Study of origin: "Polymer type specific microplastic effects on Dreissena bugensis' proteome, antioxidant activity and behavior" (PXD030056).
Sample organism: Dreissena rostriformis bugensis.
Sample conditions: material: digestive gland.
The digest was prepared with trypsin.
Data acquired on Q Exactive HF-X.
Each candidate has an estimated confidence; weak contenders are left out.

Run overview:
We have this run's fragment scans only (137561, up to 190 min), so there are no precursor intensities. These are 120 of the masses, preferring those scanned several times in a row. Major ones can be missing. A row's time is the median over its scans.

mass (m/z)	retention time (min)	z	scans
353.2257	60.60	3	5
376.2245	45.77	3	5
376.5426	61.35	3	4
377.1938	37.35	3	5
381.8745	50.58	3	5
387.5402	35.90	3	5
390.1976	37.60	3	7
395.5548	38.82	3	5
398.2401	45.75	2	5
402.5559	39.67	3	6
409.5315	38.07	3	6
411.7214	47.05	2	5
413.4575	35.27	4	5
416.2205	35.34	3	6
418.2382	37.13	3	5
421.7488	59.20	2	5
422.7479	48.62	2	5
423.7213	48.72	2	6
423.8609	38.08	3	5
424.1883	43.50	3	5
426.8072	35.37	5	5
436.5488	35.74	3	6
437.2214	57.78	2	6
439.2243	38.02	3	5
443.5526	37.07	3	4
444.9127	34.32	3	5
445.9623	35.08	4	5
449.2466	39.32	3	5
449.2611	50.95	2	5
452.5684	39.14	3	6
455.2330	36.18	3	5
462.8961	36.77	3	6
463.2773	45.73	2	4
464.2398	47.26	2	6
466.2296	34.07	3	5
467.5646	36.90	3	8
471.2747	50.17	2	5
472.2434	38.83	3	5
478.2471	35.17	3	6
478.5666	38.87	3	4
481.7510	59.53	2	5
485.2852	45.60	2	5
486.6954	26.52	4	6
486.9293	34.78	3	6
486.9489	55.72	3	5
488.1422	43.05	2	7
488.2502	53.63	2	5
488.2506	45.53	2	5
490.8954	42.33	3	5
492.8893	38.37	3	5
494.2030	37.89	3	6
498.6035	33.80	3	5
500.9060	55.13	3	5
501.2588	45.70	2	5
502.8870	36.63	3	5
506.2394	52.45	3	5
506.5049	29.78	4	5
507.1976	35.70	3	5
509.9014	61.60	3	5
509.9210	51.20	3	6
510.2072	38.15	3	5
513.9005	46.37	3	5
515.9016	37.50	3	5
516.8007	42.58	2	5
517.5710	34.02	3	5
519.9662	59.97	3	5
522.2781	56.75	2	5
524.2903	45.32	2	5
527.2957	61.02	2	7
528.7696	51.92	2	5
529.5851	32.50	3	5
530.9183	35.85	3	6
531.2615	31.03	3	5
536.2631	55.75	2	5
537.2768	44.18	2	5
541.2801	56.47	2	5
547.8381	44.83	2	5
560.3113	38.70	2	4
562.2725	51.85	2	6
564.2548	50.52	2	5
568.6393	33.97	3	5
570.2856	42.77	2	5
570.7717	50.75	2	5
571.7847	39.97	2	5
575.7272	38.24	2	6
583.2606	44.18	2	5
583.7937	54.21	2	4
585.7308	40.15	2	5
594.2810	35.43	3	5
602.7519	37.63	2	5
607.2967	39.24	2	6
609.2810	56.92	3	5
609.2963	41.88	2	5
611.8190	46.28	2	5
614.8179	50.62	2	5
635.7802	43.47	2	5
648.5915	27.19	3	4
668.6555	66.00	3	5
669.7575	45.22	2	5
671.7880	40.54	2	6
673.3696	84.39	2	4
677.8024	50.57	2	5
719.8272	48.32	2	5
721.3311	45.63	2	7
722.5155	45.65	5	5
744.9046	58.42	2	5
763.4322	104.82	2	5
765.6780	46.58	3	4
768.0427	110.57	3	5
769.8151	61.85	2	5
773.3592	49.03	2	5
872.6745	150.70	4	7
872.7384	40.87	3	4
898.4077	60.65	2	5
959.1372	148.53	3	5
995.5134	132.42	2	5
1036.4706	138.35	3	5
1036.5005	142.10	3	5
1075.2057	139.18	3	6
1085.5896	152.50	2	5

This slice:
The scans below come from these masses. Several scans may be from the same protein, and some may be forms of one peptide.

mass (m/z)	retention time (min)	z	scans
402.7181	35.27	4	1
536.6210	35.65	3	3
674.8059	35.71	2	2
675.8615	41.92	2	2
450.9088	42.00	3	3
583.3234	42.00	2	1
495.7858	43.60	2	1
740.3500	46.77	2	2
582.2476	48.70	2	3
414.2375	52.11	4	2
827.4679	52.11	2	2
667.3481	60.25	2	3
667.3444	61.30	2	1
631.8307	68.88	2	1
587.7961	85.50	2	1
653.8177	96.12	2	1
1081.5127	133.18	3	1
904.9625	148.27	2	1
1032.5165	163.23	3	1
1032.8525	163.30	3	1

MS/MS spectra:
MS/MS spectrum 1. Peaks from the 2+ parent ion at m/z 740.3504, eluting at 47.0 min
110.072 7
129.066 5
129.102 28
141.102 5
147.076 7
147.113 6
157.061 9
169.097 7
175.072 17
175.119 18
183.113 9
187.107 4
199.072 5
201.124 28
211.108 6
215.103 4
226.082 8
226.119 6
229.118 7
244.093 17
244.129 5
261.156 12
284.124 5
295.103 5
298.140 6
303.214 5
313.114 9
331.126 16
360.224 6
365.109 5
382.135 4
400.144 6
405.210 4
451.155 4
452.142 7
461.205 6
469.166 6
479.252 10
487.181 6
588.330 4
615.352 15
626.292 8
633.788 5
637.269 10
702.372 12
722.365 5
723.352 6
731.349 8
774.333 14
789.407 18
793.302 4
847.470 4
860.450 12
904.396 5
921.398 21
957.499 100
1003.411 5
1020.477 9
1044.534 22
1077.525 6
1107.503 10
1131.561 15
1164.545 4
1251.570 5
Suggested sequence: SSSSSSPASSPLTER - 0.99
Labelled peaks:
141.102  int PA-CO
147.076  a2
157.061  b2-H2O
169.097  int PA
175.072  b2
175.119  y1
244.093  b3-H2O
331.126  b4-H2O
405.210  y3
479.252  y9 2+
615.352  y5
702.372  y6
731.349  p-H2O 2+
789.407  y7
860.450  y8
957.499  y9
1044.534  y10
1131.561  y11

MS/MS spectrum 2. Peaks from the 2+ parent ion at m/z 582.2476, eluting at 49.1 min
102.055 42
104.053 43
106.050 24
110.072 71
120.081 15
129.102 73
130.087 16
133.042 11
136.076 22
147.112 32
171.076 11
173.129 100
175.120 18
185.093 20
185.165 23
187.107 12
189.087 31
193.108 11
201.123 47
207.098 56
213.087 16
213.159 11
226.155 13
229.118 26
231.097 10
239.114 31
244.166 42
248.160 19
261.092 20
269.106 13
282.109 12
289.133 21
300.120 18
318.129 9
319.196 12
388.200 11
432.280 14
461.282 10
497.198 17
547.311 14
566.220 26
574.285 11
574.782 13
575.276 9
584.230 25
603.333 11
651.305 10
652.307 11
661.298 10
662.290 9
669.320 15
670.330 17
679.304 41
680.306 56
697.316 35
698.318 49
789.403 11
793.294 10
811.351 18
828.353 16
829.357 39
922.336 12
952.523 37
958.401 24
Suggested sequence: HTEESIMETS - 0.99
Labelled peaks:
102.055  imm E
104.053  imm M
106.050  y1
110.072  imm H
189.087  y2-H2O
207.098  y2
239.114  b2
318.129  y3-H2O
497.198  b4
566.220  b5-H2O
584.230  b5
669.320  a6
679.304  b6-H2O
697.316  b6
828.353  b7

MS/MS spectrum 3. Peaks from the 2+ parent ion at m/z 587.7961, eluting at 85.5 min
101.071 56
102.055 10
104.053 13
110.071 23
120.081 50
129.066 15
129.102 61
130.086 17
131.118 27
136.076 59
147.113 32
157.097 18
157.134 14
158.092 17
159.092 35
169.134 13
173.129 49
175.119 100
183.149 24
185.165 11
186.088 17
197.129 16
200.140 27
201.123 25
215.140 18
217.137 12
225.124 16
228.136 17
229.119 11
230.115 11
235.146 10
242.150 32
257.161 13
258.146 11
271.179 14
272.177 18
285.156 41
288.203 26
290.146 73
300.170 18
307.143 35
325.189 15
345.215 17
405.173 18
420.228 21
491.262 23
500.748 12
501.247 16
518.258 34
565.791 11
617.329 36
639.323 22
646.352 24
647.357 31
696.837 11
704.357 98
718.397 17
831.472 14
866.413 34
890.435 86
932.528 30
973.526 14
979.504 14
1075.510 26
Suggested sequence: VGQWSVLDDR - 0.99
Labelled peaks:
101.071  imm Q
129.102  a2
157.097  b2
158.092  y1-NH3
159.092  imm W
175.119  y1
186.088  int GQ
201.123  int LD-CO
229.119  int LD
257.161  a3
285.156  b3
290.146  y2
405.173  y3
500.748  y8-H2O 2+
501.247  int QWSV
518.258  y4
617.329  y5
639.323  b6-H2O
704.357  y6
890.435  y7
1075.510  y9

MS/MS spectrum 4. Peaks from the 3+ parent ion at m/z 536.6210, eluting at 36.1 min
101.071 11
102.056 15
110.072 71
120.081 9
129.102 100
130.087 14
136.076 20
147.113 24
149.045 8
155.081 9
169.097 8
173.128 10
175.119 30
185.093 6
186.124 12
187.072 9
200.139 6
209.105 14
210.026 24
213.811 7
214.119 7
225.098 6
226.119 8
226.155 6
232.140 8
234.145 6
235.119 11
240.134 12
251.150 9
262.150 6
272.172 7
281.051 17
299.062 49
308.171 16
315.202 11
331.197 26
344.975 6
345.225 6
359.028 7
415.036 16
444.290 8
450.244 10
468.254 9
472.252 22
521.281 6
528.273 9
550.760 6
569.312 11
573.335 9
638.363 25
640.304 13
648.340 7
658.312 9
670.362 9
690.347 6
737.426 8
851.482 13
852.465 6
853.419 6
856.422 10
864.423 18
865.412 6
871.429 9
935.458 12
Suggested sequence: EKANGASVNVGIHPSK - 0.99
Labelled peaks:
102.056  a1
110.072  imm H
129.102  y1-H2O
130.087  y1-NH3
147.113  y1
226.119  y4-NH3 2+
234.145  y2
240.134  b2-H2O
308.171  int GIH
331.197  y3
450.244  y4-H2O
468.254  y4
638.363  y6
640.304  b7-H2O
658.312  b7
737.426  y7
851.482  y8
853.419  b9-H2O
871.429  b9

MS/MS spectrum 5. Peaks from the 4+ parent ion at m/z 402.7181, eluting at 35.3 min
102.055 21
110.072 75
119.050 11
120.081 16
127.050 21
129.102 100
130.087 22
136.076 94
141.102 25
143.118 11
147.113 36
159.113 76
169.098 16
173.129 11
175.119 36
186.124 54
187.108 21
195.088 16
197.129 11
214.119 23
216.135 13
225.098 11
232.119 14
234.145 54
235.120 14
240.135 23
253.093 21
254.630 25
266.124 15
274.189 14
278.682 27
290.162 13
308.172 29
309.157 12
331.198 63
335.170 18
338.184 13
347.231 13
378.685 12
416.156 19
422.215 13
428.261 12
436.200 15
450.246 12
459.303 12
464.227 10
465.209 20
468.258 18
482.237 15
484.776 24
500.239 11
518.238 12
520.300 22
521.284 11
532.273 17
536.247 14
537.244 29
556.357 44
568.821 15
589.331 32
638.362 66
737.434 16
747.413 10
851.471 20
Same neutral mass as scan 4, in a different charge state. Shared peaks include that scan's y1, y2, y3, y4, y6, y7 and y8.
Suggested sequence: EKANGASVNVGIHPSK - 0.99
Labelled peaks:
102.055  a1
110.072  imm H
129.102  y1-H2O
130.087  y1-NH3
147.113  y1
216.135  y2-H2O
234.145  y2
240.135  b2-H2O
308.172  int GIH
331.198  y3
450.246  y4-H2O
468.258  y4
482.237  b5-H2O
638.362  y6
737.434  y7
851.471  y8

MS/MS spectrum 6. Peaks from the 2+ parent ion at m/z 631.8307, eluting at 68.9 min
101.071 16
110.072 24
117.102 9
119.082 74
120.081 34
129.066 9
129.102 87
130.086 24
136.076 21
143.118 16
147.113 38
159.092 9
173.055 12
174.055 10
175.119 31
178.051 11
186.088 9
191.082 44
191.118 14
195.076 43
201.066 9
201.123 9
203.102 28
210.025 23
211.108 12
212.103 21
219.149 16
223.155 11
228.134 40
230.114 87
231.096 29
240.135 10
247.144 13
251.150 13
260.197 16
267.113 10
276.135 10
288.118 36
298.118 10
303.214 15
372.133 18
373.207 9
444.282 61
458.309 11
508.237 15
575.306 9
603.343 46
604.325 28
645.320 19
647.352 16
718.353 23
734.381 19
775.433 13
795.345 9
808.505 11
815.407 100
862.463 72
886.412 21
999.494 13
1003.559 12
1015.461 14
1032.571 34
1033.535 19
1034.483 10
Suggested sequence: TEGISTTDVIAR - 0.99
Labelled peaks:
175.119  y1
203.102  a2
231.096  b2
288.118  b3
458.309  y4
775.433  y7
862.463  y8
886.412  b9-H2O
999.494  b10-H2O
1032.571  y10

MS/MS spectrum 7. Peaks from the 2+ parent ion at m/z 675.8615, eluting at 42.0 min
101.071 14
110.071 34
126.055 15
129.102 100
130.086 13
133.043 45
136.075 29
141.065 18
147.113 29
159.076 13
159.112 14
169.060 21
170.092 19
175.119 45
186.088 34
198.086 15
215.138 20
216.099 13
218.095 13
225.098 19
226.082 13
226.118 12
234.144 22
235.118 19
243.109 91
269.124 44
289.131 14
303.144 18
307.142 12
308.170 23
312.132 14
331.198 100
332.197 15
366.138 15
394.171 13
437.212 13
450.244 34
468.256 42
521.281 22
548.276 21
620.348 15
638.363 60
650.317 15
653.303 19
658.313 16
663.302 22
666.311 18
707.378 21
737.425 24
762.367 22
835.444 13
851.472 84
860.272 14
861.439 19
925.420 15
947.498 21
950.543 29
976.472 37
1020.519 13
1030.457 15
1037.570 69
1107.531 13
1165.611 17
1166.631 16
Against scan 4, the neutral mass is about 257.13 Da lighter. The peaks in common include scan 4's y1, y2, y3, y4, y6, y7 and y8.
Suggested sequence: ANGASVNVGIHPSK - 0.99
Labelled peaks:
110.071  imm H
129.102  y1-H2O
130.086  y1-NH3
141.065  int AS-H2O
147.113  y1
159.076  int AS
169.060  b2-NH3
186.088  b2
198.086  int GAS-H2O
216.099  int GAS
225.098  b3-H2O
226.082  b3-NH3
234.144  y2
235.118  int HP
243.109  b3
308.170  int GIH
331.198  y3
450.244  y4-H2O
468.256  y4
620.348  y6-H2O
638.363  y6
737.425  y7
851.472  y8
950.543  y9
1020.519  b11
1037.570  y10

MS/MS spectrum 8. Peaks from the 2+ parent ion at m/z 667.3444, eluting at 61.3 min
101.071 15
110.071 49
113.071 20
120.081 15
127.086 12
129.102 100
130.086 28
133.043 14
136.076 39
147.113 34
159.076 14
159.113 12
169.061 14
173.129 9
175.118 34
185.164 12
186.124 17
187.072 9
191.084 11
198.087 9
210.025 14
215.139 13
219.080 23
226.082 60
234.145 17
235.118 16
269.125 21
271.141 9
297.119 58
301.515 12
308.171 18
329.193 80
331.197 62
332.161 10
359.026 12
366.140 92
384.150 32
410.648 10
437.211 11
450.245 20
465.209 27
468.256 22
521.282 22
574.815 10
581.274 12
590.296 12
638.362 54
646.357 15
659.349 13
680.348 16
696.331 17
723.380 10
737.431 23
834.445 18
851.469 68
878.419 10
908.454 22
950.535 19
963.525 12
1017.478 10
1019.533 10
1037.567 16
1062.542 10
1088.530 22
Relative to scan 7, the neutral mass is about 17.03 Da lighter. Shared peaks include scan 7's y2, y3, y4, y6, y7, y8, y9 and y10. Moved by the same mass: that scan's b3 to 226.082.
Suggested sequence: AN[-17.0265]GASVNVGIHPSK - 0.70
Labelled peaks:
110.071  imm H
129.102  y1-H2O
130.086  y1-NH3
147.113  y1
159.076  int AS
169.061  b2
198.087  a3
226.082  b3
234.145  y2
235.118  int HP
269.125  a4
271.141  int NVG
297.119  b4
308.171  int GIH
331.197  y3
366.140  b5-H2O
384.150  b5
450.245  y4-H2O
465.209  b6-H2O
468.256  y4
638.362  y6
696.331  b8
737.431  y7
834.445  y8-NH3
851.469  y8
950.535  y9
1037.567  y10

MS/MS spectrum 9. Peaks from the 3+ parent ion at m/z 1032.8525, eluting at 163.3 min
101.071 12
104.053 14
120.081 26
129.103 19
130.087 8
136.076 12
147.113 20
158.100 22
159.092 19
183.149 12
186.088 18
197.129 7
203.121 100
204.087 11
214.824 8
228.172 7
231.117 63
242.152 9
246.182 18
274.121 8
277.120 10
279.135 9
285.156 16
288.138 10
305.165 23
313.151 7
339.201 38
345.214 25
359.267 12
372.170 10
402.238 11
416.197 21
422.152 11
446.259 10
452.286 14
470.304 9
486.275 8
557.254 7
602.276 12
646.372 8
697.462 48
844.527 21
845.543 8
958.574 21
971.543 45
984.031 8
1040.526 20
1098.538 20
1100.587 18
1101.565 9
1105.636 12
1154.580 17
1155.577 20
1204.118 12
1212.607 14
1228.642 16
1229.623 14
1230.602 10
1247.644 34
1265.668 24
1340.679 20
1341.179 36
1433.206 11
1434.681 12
Suggested sequence: MVGQWSVLDDRGQNMIC[+57.0215]FNFPLQIVK as its M+1 isotope - 0.99
Labelled peaks:
101.071  imm Q
104.053  imm M
120.081  imm F
129.103  y1-H2O
130.087  y1-NH3
147.113  y1
159.092  imm W
186.088  int GQ
203.121  a2
228.172  y2-H2O
231.117  b2
242.152  int LQ
246.182  y2
274.121  int WS
285.156  int VGQ
288.138  b3
339.201  int PLQ
359.267  y3
416.197  b4
422.152  int C[+57.0215]FN
452.286  int PLQI
470.304  y4-NH3
486.275  int WSVL
602.276  b5
697.462  y6
844.527  y7
958.574  y8
1040.526  y17 2+
1105.636  y9
1154.580  y19 2+
1204.118  y20 2+
1247.644  y21 2+
1265.668  y10
1340.679  y22 2+
1341.179  y22 2+ M+1
1433.206  y24 2+

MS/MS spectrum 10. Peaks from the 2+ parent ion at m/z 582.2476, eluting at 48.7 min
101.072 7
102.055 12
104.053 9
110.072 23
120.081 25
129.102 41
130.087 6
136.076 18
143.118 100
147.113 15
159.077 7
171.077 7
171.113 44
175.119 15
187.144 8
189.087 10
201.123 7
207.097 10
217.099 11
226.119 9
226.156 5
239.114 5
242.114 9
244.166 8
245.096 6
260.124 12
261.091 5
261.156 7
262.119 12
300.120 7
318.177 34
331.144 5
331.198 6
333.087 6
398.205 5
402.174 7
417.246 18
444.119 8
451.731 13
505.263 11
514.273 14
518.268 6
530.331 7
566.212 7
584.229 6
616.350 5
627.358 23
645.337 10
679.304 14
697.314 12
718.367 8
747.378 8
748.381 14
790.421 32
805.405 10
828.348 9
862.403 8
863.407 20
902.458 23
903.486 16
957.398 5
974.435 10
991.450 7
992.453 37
The same precursor as scan 2 and at about the same time. Shared peaks include that scan's b2, b5, b6, b7 and y2.
Suggested sequence: HTEESIMETS - 0.90
Labelled peaks:
102.055  imm E
104.053  imm M
110.072  imm H
189.087  y2-H2O
207.097  y2
239.114  b2
566.212  b5-H2O
584.229  b5
679.304  b6-H2O
697.314  b6
828.348  b7
957.398  b8

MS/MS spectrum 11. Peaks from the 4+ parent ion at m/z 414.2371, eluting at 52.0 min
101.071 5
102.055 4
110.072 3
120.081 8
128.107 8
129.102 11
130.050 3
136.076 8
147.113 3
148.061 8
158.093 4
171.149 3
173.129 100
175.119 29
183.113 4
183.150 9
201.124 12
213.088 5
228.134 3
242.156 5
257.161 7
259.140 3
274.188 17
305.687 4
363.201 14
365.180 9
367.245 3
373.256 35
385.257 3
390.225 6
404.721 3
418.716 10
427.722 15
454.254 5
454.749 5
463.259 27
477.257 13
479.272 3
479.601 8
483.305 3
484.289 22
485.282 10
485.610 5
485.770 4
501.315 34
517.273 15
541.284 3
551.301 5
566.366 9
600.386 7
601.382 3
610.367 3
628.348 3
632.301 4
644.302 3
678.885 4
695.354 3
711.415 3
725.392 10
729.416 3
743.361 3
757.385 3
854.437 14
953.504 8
Suggested sequence: SIPIRKDDEVQVVR - 0.99
Labelled peaks:
101.071  imm Q
102.055  imm E
158.093  y1-NH3
173.129  a2
175.119  y1
183.113  b2-H2O
201.124  b2
228.134  int VQ
257.161  y2-NH3
274.188  y2
363.201  y9 3+
367.245  int PIR
373.256  y3
454.254  b8-H2O 2+
454.749  b8-NH3 2+
463.259  b8 2+
483.305  y4-H2O
484.289  y4-NH3
501.315  y4
600.386  y5
610.367  int PIRKD
678.885  y11 2+
711.415  y6-H2O
725.392  int PIRKDD

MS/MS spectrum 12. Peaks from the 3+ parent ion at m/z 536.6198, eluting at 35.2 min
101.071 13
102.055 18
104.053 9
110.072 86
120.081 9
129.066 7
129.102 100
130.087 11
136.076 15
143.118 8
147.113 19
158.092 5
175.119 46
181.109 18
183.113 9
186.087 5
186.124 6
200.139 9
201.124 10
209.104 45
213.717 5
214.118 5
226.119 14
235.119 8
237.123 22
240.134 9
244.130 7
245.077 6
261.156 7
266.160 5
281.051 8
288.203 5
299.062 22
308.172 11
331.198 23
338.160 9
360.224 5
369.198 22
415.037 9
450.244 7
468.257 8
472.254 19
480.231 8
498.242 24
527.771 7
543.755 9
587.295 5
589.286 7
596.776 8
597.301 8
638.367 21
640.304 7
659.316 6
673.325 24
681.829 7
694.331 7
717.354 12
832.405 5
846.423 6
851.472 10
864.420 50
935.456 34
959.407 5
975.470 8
Same precursor as scan 4. Recurring here: scan 4's y1, y3, y4, y6 and y8.
Suggested sequence: EKANGASVNVGIHPSK - 0.90
Labelled peaks:
102.055  a1
110.072  imm H
129.102  y1-H2O
130.087  y1-NH3
147.113  y1
226.119  y4-NH3 2+
240.134  b2-H2O
308.172  int GIH
331.198  y3
450.244  y4-H2O
468.257  y4
638.367  y6
640.304  b7-H2O
851.472  y8

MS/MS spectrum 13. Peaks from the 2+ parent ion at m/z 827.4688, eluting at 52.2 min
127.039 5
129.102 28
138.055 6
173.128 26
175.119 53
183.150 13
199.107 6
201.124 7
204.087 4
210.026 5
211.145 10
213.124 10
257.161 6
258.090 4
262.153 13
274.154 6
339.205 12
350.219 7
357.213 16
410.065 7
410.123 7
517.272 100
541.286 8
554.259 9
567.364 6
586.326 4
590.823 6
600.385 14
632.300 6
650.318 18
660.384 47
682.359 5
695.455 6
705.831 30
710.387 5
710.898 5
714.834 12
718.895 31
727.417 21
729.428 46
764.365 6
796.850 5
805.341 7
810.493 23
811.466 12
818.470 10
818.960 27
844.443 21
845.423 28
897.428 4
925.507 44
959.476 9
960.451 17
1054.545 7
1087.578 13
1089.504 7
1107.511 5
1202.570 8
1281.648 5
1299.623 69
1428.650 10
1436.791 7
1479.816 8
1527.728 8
Same neutral mass as scan 11, at another charge and at about the same time. The peaks in common include that scan's b2, y1 and y5.
Suggested sequence: SIPIRKDDEVQVVR - 0.99
Labelled peaks:
173.128  a2
175.119  y1
201.124  b2
257.161  y2-NH3
567.364  b5
600.385  y5
682.359  b12-NH3 2+
695.455  b6
718.895  y12-NH3 2+
727.417  y12 2+
729.428  y6
810.493  b7
818.470  p-H2O 2+
818.960  p-NH3 2+
844.443  y7
925.507  b8
959.476  y8
1054.545  b9
1087.578  y9
1436.791  y12-NH3
1479.816  b13

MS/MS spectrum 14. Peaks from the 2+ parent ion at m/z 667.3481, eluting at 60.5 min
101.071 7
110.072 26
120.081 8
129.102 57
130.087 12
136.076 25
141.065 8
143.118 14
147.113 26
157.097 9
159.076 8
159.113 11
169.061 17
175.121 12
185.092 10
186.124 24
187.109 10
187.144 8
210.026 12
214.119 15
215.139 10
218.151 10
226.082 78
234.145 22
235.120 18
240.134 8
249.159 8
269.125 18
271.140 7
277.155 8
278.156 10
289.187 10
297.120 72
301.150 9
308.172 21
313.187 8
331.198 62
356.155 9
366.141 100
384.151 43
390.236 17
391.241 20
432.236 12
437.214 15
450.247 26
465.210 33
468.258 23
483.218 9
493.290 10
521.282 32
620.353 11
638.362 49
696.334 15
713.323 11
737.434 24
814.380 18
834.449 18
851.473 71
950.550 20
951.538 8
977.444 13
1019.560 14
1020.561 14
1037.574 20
Relative to scan 7, this peptide measures about 17.03 Da lighter. Shared peaks include that scan's y2, y3, y4, y6, y7, y8, y9 and y10. Shifted by that mass: that scan's b2 to 169.061, b3 to 226.082.
Suggested sequence: AN[-17.0265]GASVNVGIHPSK - 0.75
Labelled peaks:
110.072  imm H
129.102  y1-H2O
130.087  y1-NH3
141.065  a2
147.113  y1
157.097  int VG
159.076  int AS
159.113  int SV-CO
169.061  b2
185.092  int PS
186.124  int VN-CO
187.109  int SV
214.119  int VN
226.082  b3
234.145  y2
235.120  int HP
269.125  a4
271.140  int NVG
297.120  b4
301.150  int SVN
308.172  int GIH
313.187  y3-H2O
331.198  y3
356.155  a5
366.141  b5-H2O
384.151  b5
450.247  y4-H2O
465.210  b6-H2O
468.258  y4
483.218  b6
620.353  y6-H2O
638.362  y6
696.334  b8
737.434  y7
834.449  y8-NH3
851.473  y8
950.550  y9
1019.560  y10-H2O
1020.561  y10-H2O M+1
1037.574  y10

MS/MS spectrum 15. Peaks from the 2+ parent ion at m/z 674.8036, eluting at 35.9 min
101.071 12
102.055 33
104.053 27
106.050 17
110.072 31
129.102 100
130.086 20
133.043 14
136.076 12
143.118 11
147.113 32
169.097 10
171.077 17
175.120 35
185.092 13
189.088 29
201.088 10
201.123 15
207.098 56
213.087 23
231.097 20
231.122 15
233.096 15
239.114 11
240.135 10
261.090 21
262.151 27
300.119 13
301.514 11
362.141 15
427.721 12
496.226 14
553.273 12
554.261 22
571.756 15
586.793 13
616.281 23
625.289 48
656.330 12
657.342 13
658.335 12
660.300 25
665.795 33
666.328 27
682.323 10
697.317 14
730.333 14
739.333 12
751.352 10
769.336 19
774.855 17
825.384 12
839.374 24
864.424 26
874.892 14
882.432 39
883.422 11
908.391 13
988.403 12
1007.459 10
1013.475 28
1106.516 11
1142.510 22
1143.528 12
Relative to scan 2, this peptide measures about 185.11 Da heavier. The peaks in common include scan 2's y1 and y2. Moved by the same mass: that scan's b4 to 682.323 (b6 here), b5 to 769.336 (b7 here), b6 to 882.432 (b8 here), b7 to 1013.475 (b9 here).
Suggested sequence: GKHTEESIMETS - 0.99
Labelled peaks:
102.055  imm E
104.053  imm M
106.050  y1
110.072  imm H
169.097  b2-NH3
189.088  y2-H2O
207.098  y2
362.141  int MET
553.273  b5
571.756  b10 2+
665.795  p-H2O 2+
682.323  b6
769.336  b7
864.424  b8-H2O
882.432  b8
1013.475  b9
1142.510  b10

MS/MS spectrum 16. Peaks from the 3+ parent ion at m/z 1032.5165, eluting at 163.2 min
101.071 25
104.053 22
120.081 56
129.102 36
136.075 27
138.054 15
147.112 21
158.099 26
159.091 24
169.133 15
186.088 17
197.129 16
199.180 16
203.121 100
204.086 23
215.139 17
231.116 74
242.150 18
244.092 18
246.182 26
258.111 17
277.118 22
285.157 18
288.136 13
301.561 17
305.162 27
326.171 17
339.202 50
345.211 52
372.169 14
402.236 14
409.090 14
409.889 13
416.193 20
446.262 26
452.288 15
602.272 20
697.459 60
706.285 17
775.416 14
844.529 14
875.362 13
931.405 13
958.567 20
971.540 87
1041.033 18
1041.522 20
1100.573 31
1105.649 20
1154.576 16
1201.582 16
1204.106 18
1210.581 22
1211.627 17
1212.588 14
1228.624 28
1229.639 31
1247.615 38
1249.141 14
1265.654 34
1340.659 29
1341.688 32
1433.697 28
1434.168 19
Suggested sequence: MVGQWSVLDDRGQNMIC[+57.0215]FNFPLQIVK - 0.99
Labelled peaks:
101.071  imm Q
104.053  imm M
120.081  imm F
129.102  y1-H2O
147.112  y1
159.091  imm W
203.121  a2
231.116  b2
246.182  y2
285.157  int VGQ
288.136  b3
339.202  int PLQ
416.193  b4
602.272  b5
697.459  y6
844.529  y7
958.567  y8
1105.649  y9
1154.576  y19 2+
1204.106  y20 2+
1247.615  y21 2+
1265.654  y10
1340.659  y22 2+

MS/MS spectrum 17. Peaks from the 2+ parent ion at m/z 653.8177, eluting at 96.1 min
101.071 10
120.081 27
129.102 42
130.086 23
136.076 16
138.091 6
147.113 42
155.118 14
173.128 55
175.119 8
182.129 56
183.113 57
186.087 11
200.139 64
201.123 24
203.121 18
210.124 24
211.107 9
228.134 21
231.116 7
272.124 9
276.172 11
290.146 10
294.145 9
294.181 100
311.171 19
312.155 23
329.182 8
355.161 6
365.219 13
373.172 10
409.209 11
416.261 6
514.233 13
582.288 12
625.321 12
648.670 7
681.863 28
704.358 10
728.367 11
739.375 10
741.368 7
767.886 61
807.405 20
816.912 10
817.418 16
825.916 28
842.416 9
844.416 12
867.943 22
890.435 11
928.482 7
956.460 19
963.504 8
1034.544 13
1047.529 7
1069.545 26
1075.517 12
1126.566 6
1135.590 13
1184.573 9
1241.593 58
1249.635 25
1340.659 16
Suggested sequence: MVGQWSVLDDR as its M+1 isotope - 0.70
Labelled peaks:
101.071  imm Q
175.119  y1
203.121  a2
231.116  b2
290.146  y2
704.358  y6
890.435  y7
1075.517  y9

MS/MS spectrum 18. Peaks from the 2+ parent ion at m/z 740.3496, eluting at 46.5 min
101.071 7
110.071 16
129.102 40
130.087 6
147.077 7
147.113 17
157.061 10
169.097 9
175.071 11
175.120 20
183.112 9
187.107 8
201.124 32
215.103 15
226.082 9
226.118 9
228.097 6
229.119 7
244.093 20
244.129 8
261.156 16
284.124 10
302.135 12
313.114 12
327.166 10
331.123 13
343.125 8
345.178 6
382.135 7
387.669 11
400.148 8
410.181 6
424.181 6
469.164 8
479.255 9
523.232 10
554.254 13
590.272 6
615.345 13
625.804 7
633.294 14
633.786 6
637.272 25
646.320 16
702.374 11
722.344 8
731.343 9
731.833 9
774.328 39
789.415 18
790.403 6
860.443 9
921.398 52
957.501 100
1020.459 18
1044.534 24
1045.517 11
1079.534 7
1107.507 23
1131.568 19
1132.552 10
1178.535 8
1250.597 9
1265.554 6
Same precursor as scan 1 and at about the same time. Shared peaks include that scan's y5, y6, y7, y8, y9, y9 2+, y10 and y11.
Suggested sequence: SSSSSSPASSPLTER - 0.99
Labelled peaks:
147.077  a2
157.061  b2-H2O
175.071  b2
175.120  y1
244.093  b3-H2O
331.123  b4-H2O
479.255  y9 2+
615.345  y5
702.374  y6
731.343  p-H2O 2+
731.833  p-NH3 2+
789.415  y7
860.443  y8
957.501  y9
1044.534  y10
1131.568  y11

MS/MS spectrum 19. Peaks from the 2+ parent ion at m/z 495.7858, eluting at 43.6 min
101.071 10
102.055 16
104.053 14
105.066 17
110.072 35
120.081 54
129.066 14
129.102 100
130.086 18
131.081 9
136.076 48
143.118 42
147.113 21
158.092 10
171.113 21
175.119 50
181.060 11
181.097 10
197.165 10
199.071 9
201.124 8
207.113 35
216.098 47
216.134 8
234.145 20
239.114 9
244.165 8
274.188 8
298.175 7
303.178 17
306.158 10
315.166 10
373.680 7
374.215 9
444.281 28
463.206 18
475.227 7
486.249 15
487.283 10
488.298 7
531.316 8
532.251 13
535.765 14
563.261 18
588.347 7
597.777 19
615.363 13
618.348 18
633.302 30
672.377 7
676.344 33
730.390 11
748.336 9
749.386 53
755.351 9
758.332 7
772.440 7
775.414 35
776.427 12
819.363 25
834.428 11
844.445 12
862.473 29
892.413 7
Suggested sequence: KLM[+15.9949]SAPLSK - 0.85
Labelled peaks:
104.053  imm M
129.102  y1-H2O
130.086  y1-NH3
147.113  y1
216.134  y2-H2O
234.145  y2
444.281  y4
749.386  y7
862.473  y8

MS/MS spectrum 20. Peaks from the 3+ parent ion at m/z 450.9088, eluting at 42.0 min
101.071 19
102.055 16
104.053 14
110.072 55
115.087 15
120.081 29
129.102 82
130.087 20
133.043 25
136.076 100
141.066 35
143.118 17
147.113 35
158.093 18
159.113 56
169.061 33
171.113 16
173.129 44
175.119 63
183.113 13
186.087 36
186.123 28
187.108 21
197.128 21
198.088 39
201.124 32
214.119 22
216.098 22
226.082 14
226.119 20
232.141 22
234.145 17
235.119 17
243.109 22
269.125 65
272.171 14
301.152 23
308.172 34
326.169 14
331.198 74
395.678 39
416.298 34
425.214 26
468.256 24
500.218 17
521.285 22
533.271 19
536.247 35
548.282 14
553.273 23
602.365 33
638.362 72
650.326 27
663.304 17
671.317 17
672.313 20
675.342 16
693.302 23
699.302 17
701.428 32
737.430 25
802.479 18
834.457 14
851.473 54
Same neutral mass as scan 7, in a different charge state and at about the same time. Shared peaks include that scan's b3, y1, y2, y3, y4, y6, y7 and y8.
Suggested sequence: ANGASVNVGIHPSK - 0.99
Labelled peaks:
110.072  imm H
129.102  y1-H2O
130.087  y1-NH3
147.113  y1
158.093  a2
169.061  b2-NH3
186.087  b2
198.088  int GAS-H2O
216.098  int GAS
226.082  b3-NH3
226.119  y4-NH3 2+
234.145  y2
243.109  b3
301.152  int SVN
308.172  int GIH
331.198  y3
468.256  y4
638.362  y6
737.430  y7
851.473  y8

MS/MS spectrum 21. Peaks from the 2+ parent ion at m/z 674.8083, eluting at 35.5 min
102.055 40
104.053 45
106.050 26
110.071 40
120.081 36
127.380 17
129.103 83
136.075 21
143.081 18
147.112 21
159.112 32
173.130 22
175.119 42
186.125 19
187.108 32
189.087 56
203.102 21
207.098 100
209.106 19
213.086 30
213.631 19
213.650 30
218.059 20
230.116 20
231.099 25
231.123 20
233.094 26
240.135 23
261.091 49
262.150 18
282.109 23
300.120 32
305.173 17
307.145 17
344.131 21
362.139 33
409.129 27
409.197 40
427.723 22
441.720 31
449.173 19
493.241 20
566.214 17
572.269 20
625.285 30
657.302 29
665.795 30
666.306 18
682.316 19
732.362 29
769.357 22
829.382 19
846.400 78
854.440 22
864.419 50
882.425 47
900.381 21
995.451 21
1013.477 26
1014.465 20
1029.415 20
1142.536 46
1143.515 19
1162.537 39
The same precursor as scan 15 and at about the same time. Shared peaks include scan 15's b6, b8, b9, y1 and y2.
Suggested sequence: GKHTEESIMETS - 0.99
Labelled peaks:
102.055  imm E
104.053  imm M
106.050  y1
110.071  imm H
186.125  b2
189.087  y2-H2O
207.098  y2
305.173  b3-H2O
344.131  int MET-H2O
362.139  int MET
441.720  b8 2+
449.173  y4-H2O
665.795  p-H2O 2+
666.306  p-NH3 2+
682.316  b6
769.357  b7
854.440  a8
864.419  b8-H2O
882.425  b8
995.451  b9-H2O
1013.477  b9

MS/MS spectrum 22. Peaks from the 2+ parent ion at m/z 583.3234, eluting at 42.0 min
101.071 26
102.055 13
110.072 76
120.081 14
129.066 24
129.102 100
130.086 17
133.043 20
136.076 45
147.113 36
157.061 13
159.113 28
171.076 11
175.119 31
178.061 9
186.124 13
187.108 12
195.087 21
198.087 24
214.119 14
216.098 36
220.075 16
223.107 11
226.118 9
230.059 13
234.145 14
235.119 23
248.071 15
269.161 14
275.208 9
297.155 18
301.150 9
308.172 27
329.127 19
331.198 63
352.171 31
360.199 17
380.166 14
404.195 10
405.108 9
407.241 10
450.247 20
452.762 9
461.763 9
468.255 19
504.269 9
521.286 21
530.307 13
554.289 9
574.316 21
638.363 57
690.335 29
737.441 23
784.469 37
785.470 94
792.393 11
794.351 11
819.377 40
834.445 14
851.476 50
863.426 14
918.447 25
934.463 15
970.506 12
Relative to scan 20, this peptide measures about 185.07 Da lighter. Recurring here: that scan's y1, y2, y3, y4, y6 and y8.
Suggested sequence: GASVNVGIHPSK - 0.90
Labelled peaks:
101.071  a2
110.072  imm H
129.066  b2
129.102  y1-H2O
130.086  y1-NH3
147.113  y1
198.087  b3-H2O
216.098  b3
234.145  y2
297.155  b4-H2O
301.150  int SVN
308.172  int GIH
331.198  y3
407.241  int VGIH
450.247  y4-H2O
468.255  y4
574.316  p-H2O 2+
638.363  y6
834.445  y8-NH3
851.476  y8

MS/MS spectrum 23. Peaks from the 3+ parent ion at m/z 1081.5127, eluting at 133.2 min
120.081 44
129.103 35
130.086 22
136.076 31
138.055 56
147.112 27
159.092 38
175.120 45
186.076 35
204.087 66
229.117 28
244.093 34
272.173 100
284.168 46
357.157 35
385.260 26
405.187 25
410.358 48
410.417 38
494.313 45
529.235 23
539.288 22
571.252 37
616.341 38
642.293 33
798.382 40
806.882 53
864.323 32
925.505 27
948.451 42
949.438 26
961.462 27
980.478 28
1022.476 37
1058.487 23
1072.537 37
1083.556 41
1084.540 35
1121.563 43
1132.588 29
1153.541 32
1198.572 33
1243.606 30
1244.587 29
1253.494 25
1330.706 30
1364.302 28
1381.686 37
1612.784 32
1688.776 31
Suggested sequence: C[+39.9949]KGEIAGSWVDFPVTPSNAC[+57.0215]GTGITC[+57.0215]PIHK - 0.35
Labelled peaks:
120.081  imm F
129.103  y1-H2O
130.086  y1-NH3
147.112  y1
159.092  imm W
284.168  y2
494.313  y4
571.252  b5
642.293  b6
798.382  y15-NH3 2+
806.882  y15 2+
925.505  y8
1083.556  y10
1243.606  y11
1244.587  b24 2+
1612.784  y15

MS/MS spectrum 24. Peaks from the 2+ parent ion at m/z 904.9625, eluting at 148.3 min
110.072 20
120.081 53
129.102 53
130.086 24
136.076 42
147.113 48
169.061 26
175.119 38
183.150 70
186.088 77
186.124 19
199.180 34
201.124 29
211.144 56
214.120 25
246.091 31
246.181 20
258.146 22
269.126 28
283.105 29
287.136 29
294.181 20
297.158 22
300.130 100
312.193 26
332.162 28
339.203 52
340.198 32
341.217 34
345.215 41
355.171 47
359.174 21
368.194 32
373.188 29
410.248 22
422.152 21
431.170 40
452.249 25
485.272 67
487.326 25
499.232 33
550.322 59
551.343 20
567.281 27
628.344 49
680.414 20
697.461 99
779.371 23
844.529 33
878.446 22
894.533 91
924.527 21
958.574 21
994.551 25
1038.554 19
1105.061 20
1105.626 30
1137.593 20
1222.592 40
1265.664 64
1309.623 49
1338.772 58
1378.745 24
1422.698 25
Relative to scan 16, the neutral mass is about 1286.62 Da lighter. Shared peaks include scan 16's y1, y2, y6, y7, y8, y9 and y10.
Suggested sequence: GQNMIC[+57.0215]FNFPLQIVK - 0.99
Labelled peaks:
120.081  imm F
129.102  y1-H2O
130.086  y1-NH3
147.113  y1
169.061  b2-NH3
186.088  b2
246.181  y2
283.105  b3-NH3
300.130  b3
339.203  int PLQ
341.217  int QIV
359.174  int NMI
422.152  int C[+57.0215]FN
431.170  b4
487.326  y4
697.461  y6
844.529  y7
958.574  y8
1105.626  y9
1265.664  y10
1378.745  y11

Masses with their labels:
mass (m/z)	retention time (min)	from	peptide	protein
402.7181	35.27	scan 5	EKANGASVNVGIHPSK	KOW domain-containing protein (A0A9D4EW81)
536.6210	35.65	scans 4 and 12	EKANGASVNVGIHPSK	KOW domain-containing protein (A0A9D4EW81)
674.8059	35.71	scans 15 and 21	GKHTEESIMETS	KOW domain-containing protein (A0A9D4EW81)
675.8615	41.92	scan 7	ANGASVNVGIHPSK	KOW domain-containing protein (A0A9D4EW81)
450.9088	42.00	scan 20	ANGASVNVGIHPSK	KOW domain-containing protein (A0A9D4EW81)
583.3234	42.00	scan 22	GASVNVGIHPSK	KOW domain-containing protein (A0A9D4EW81)
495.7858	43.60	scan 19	KLM[+15.9949]SAPLSK	KOW domain-containing protein (A0A9D4EW81)
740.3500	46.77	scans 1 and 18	SSSSSSPASSPLTER	choline-phosphate cytidylyltransferase (A0A9D4FZH5)
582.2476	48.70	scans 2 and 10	HTEESIMETS	KOW domain-containing protein (A0A9D4EW81)
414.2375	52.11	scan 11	SIPIRKDDEVQVVR	KOW domain-containing protein (A0A9D4EW81)
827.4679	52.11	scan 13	SIPIRKDDEVQVVR	KOW domain-containing protein (A0A9D4EW81)
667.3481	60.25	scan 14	AN[-17.0265]GASVNVGIHPSK (uncertain)	KOW domain-containing protein (A0A9D4EW81), if the peptide is right
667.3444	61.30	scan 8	AN[-17.0265]GASVNVGIHPSK (uncertain)	KOW domain-containing protein (A0A9D4EW81), if the peptide is right
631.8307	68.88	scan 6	TEGISTTDVIAR	choline-phosphate cytidylyltransferase (A0A9D4FZH5)
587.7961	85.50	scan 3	VGQWSVLDDR	MD-2-related lipid-recognition domain-containing protein (A0A9D4R355)
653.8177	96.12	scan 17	MVGQWSVLDDR as its M+1 isotope (uncertain)	MD-2-related lipid-recognition domain-containing protein (A0A9D4R355), if the peptide is right
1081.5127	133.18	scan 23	C[+39.9949]KGEIAGSWVDFPVTPSNAC[+57.0215]GTGITC[+57.0215]PIHK (only a guess)	MD-2-related lipid-recognition domain-containing protein (A0A9D4R355), if the peptide is right
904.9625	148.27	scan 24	GQNMIC[+57.0215]FNFPLQIVK	MD-2-related lipid-recognition domain-containing protein (A0A9D4R355)
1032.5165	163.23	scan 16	MVGQWSVLDDRGQNMIC[+57.0215]FNFPLQIVK	MD-2-related lipid-recognition domain-containing protein (A0A9D4R355)
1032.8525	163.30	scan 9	MVGQWSVLDDRGQNMIC[+57.0215]FNFPLQIVK as its M+1 isotope	MD-2-related lipid-recognition domain-containing protein (A0A9D4R355)

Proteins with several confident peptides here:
- Scans 1, 6 and 18: 2 peptides of choline-phosphate cytidylyltransferase (DPMN_133087, A0A9D4FZH5, Dreissena polymorpha). These scans cover residues 195-206 and 305-319 of its 350 residues.
- Scans 2, 4, 5, 7, 10, 11, 12, 13, 15, 19, 20, 21 and 22: 7 peptides of KOW domain-containing protein (DPMN_166102, A0A9D4EW81, Dreissena polymorpha). These scans cover residues 28-36, 46-59, 88-103 and 132-143 of its 143 residues. Scans 8 and 14 may belong here too.
- Scans 3, 9, 16 and 24: 3 peptides of MD-2-related lipid-recognition domain-containing protein (DPMN_094775, A0A9D4R355, Dreissena polymorpha). These scans cover residues 123-148 of its 148 residues. Scans 17 and 23 may belong here too.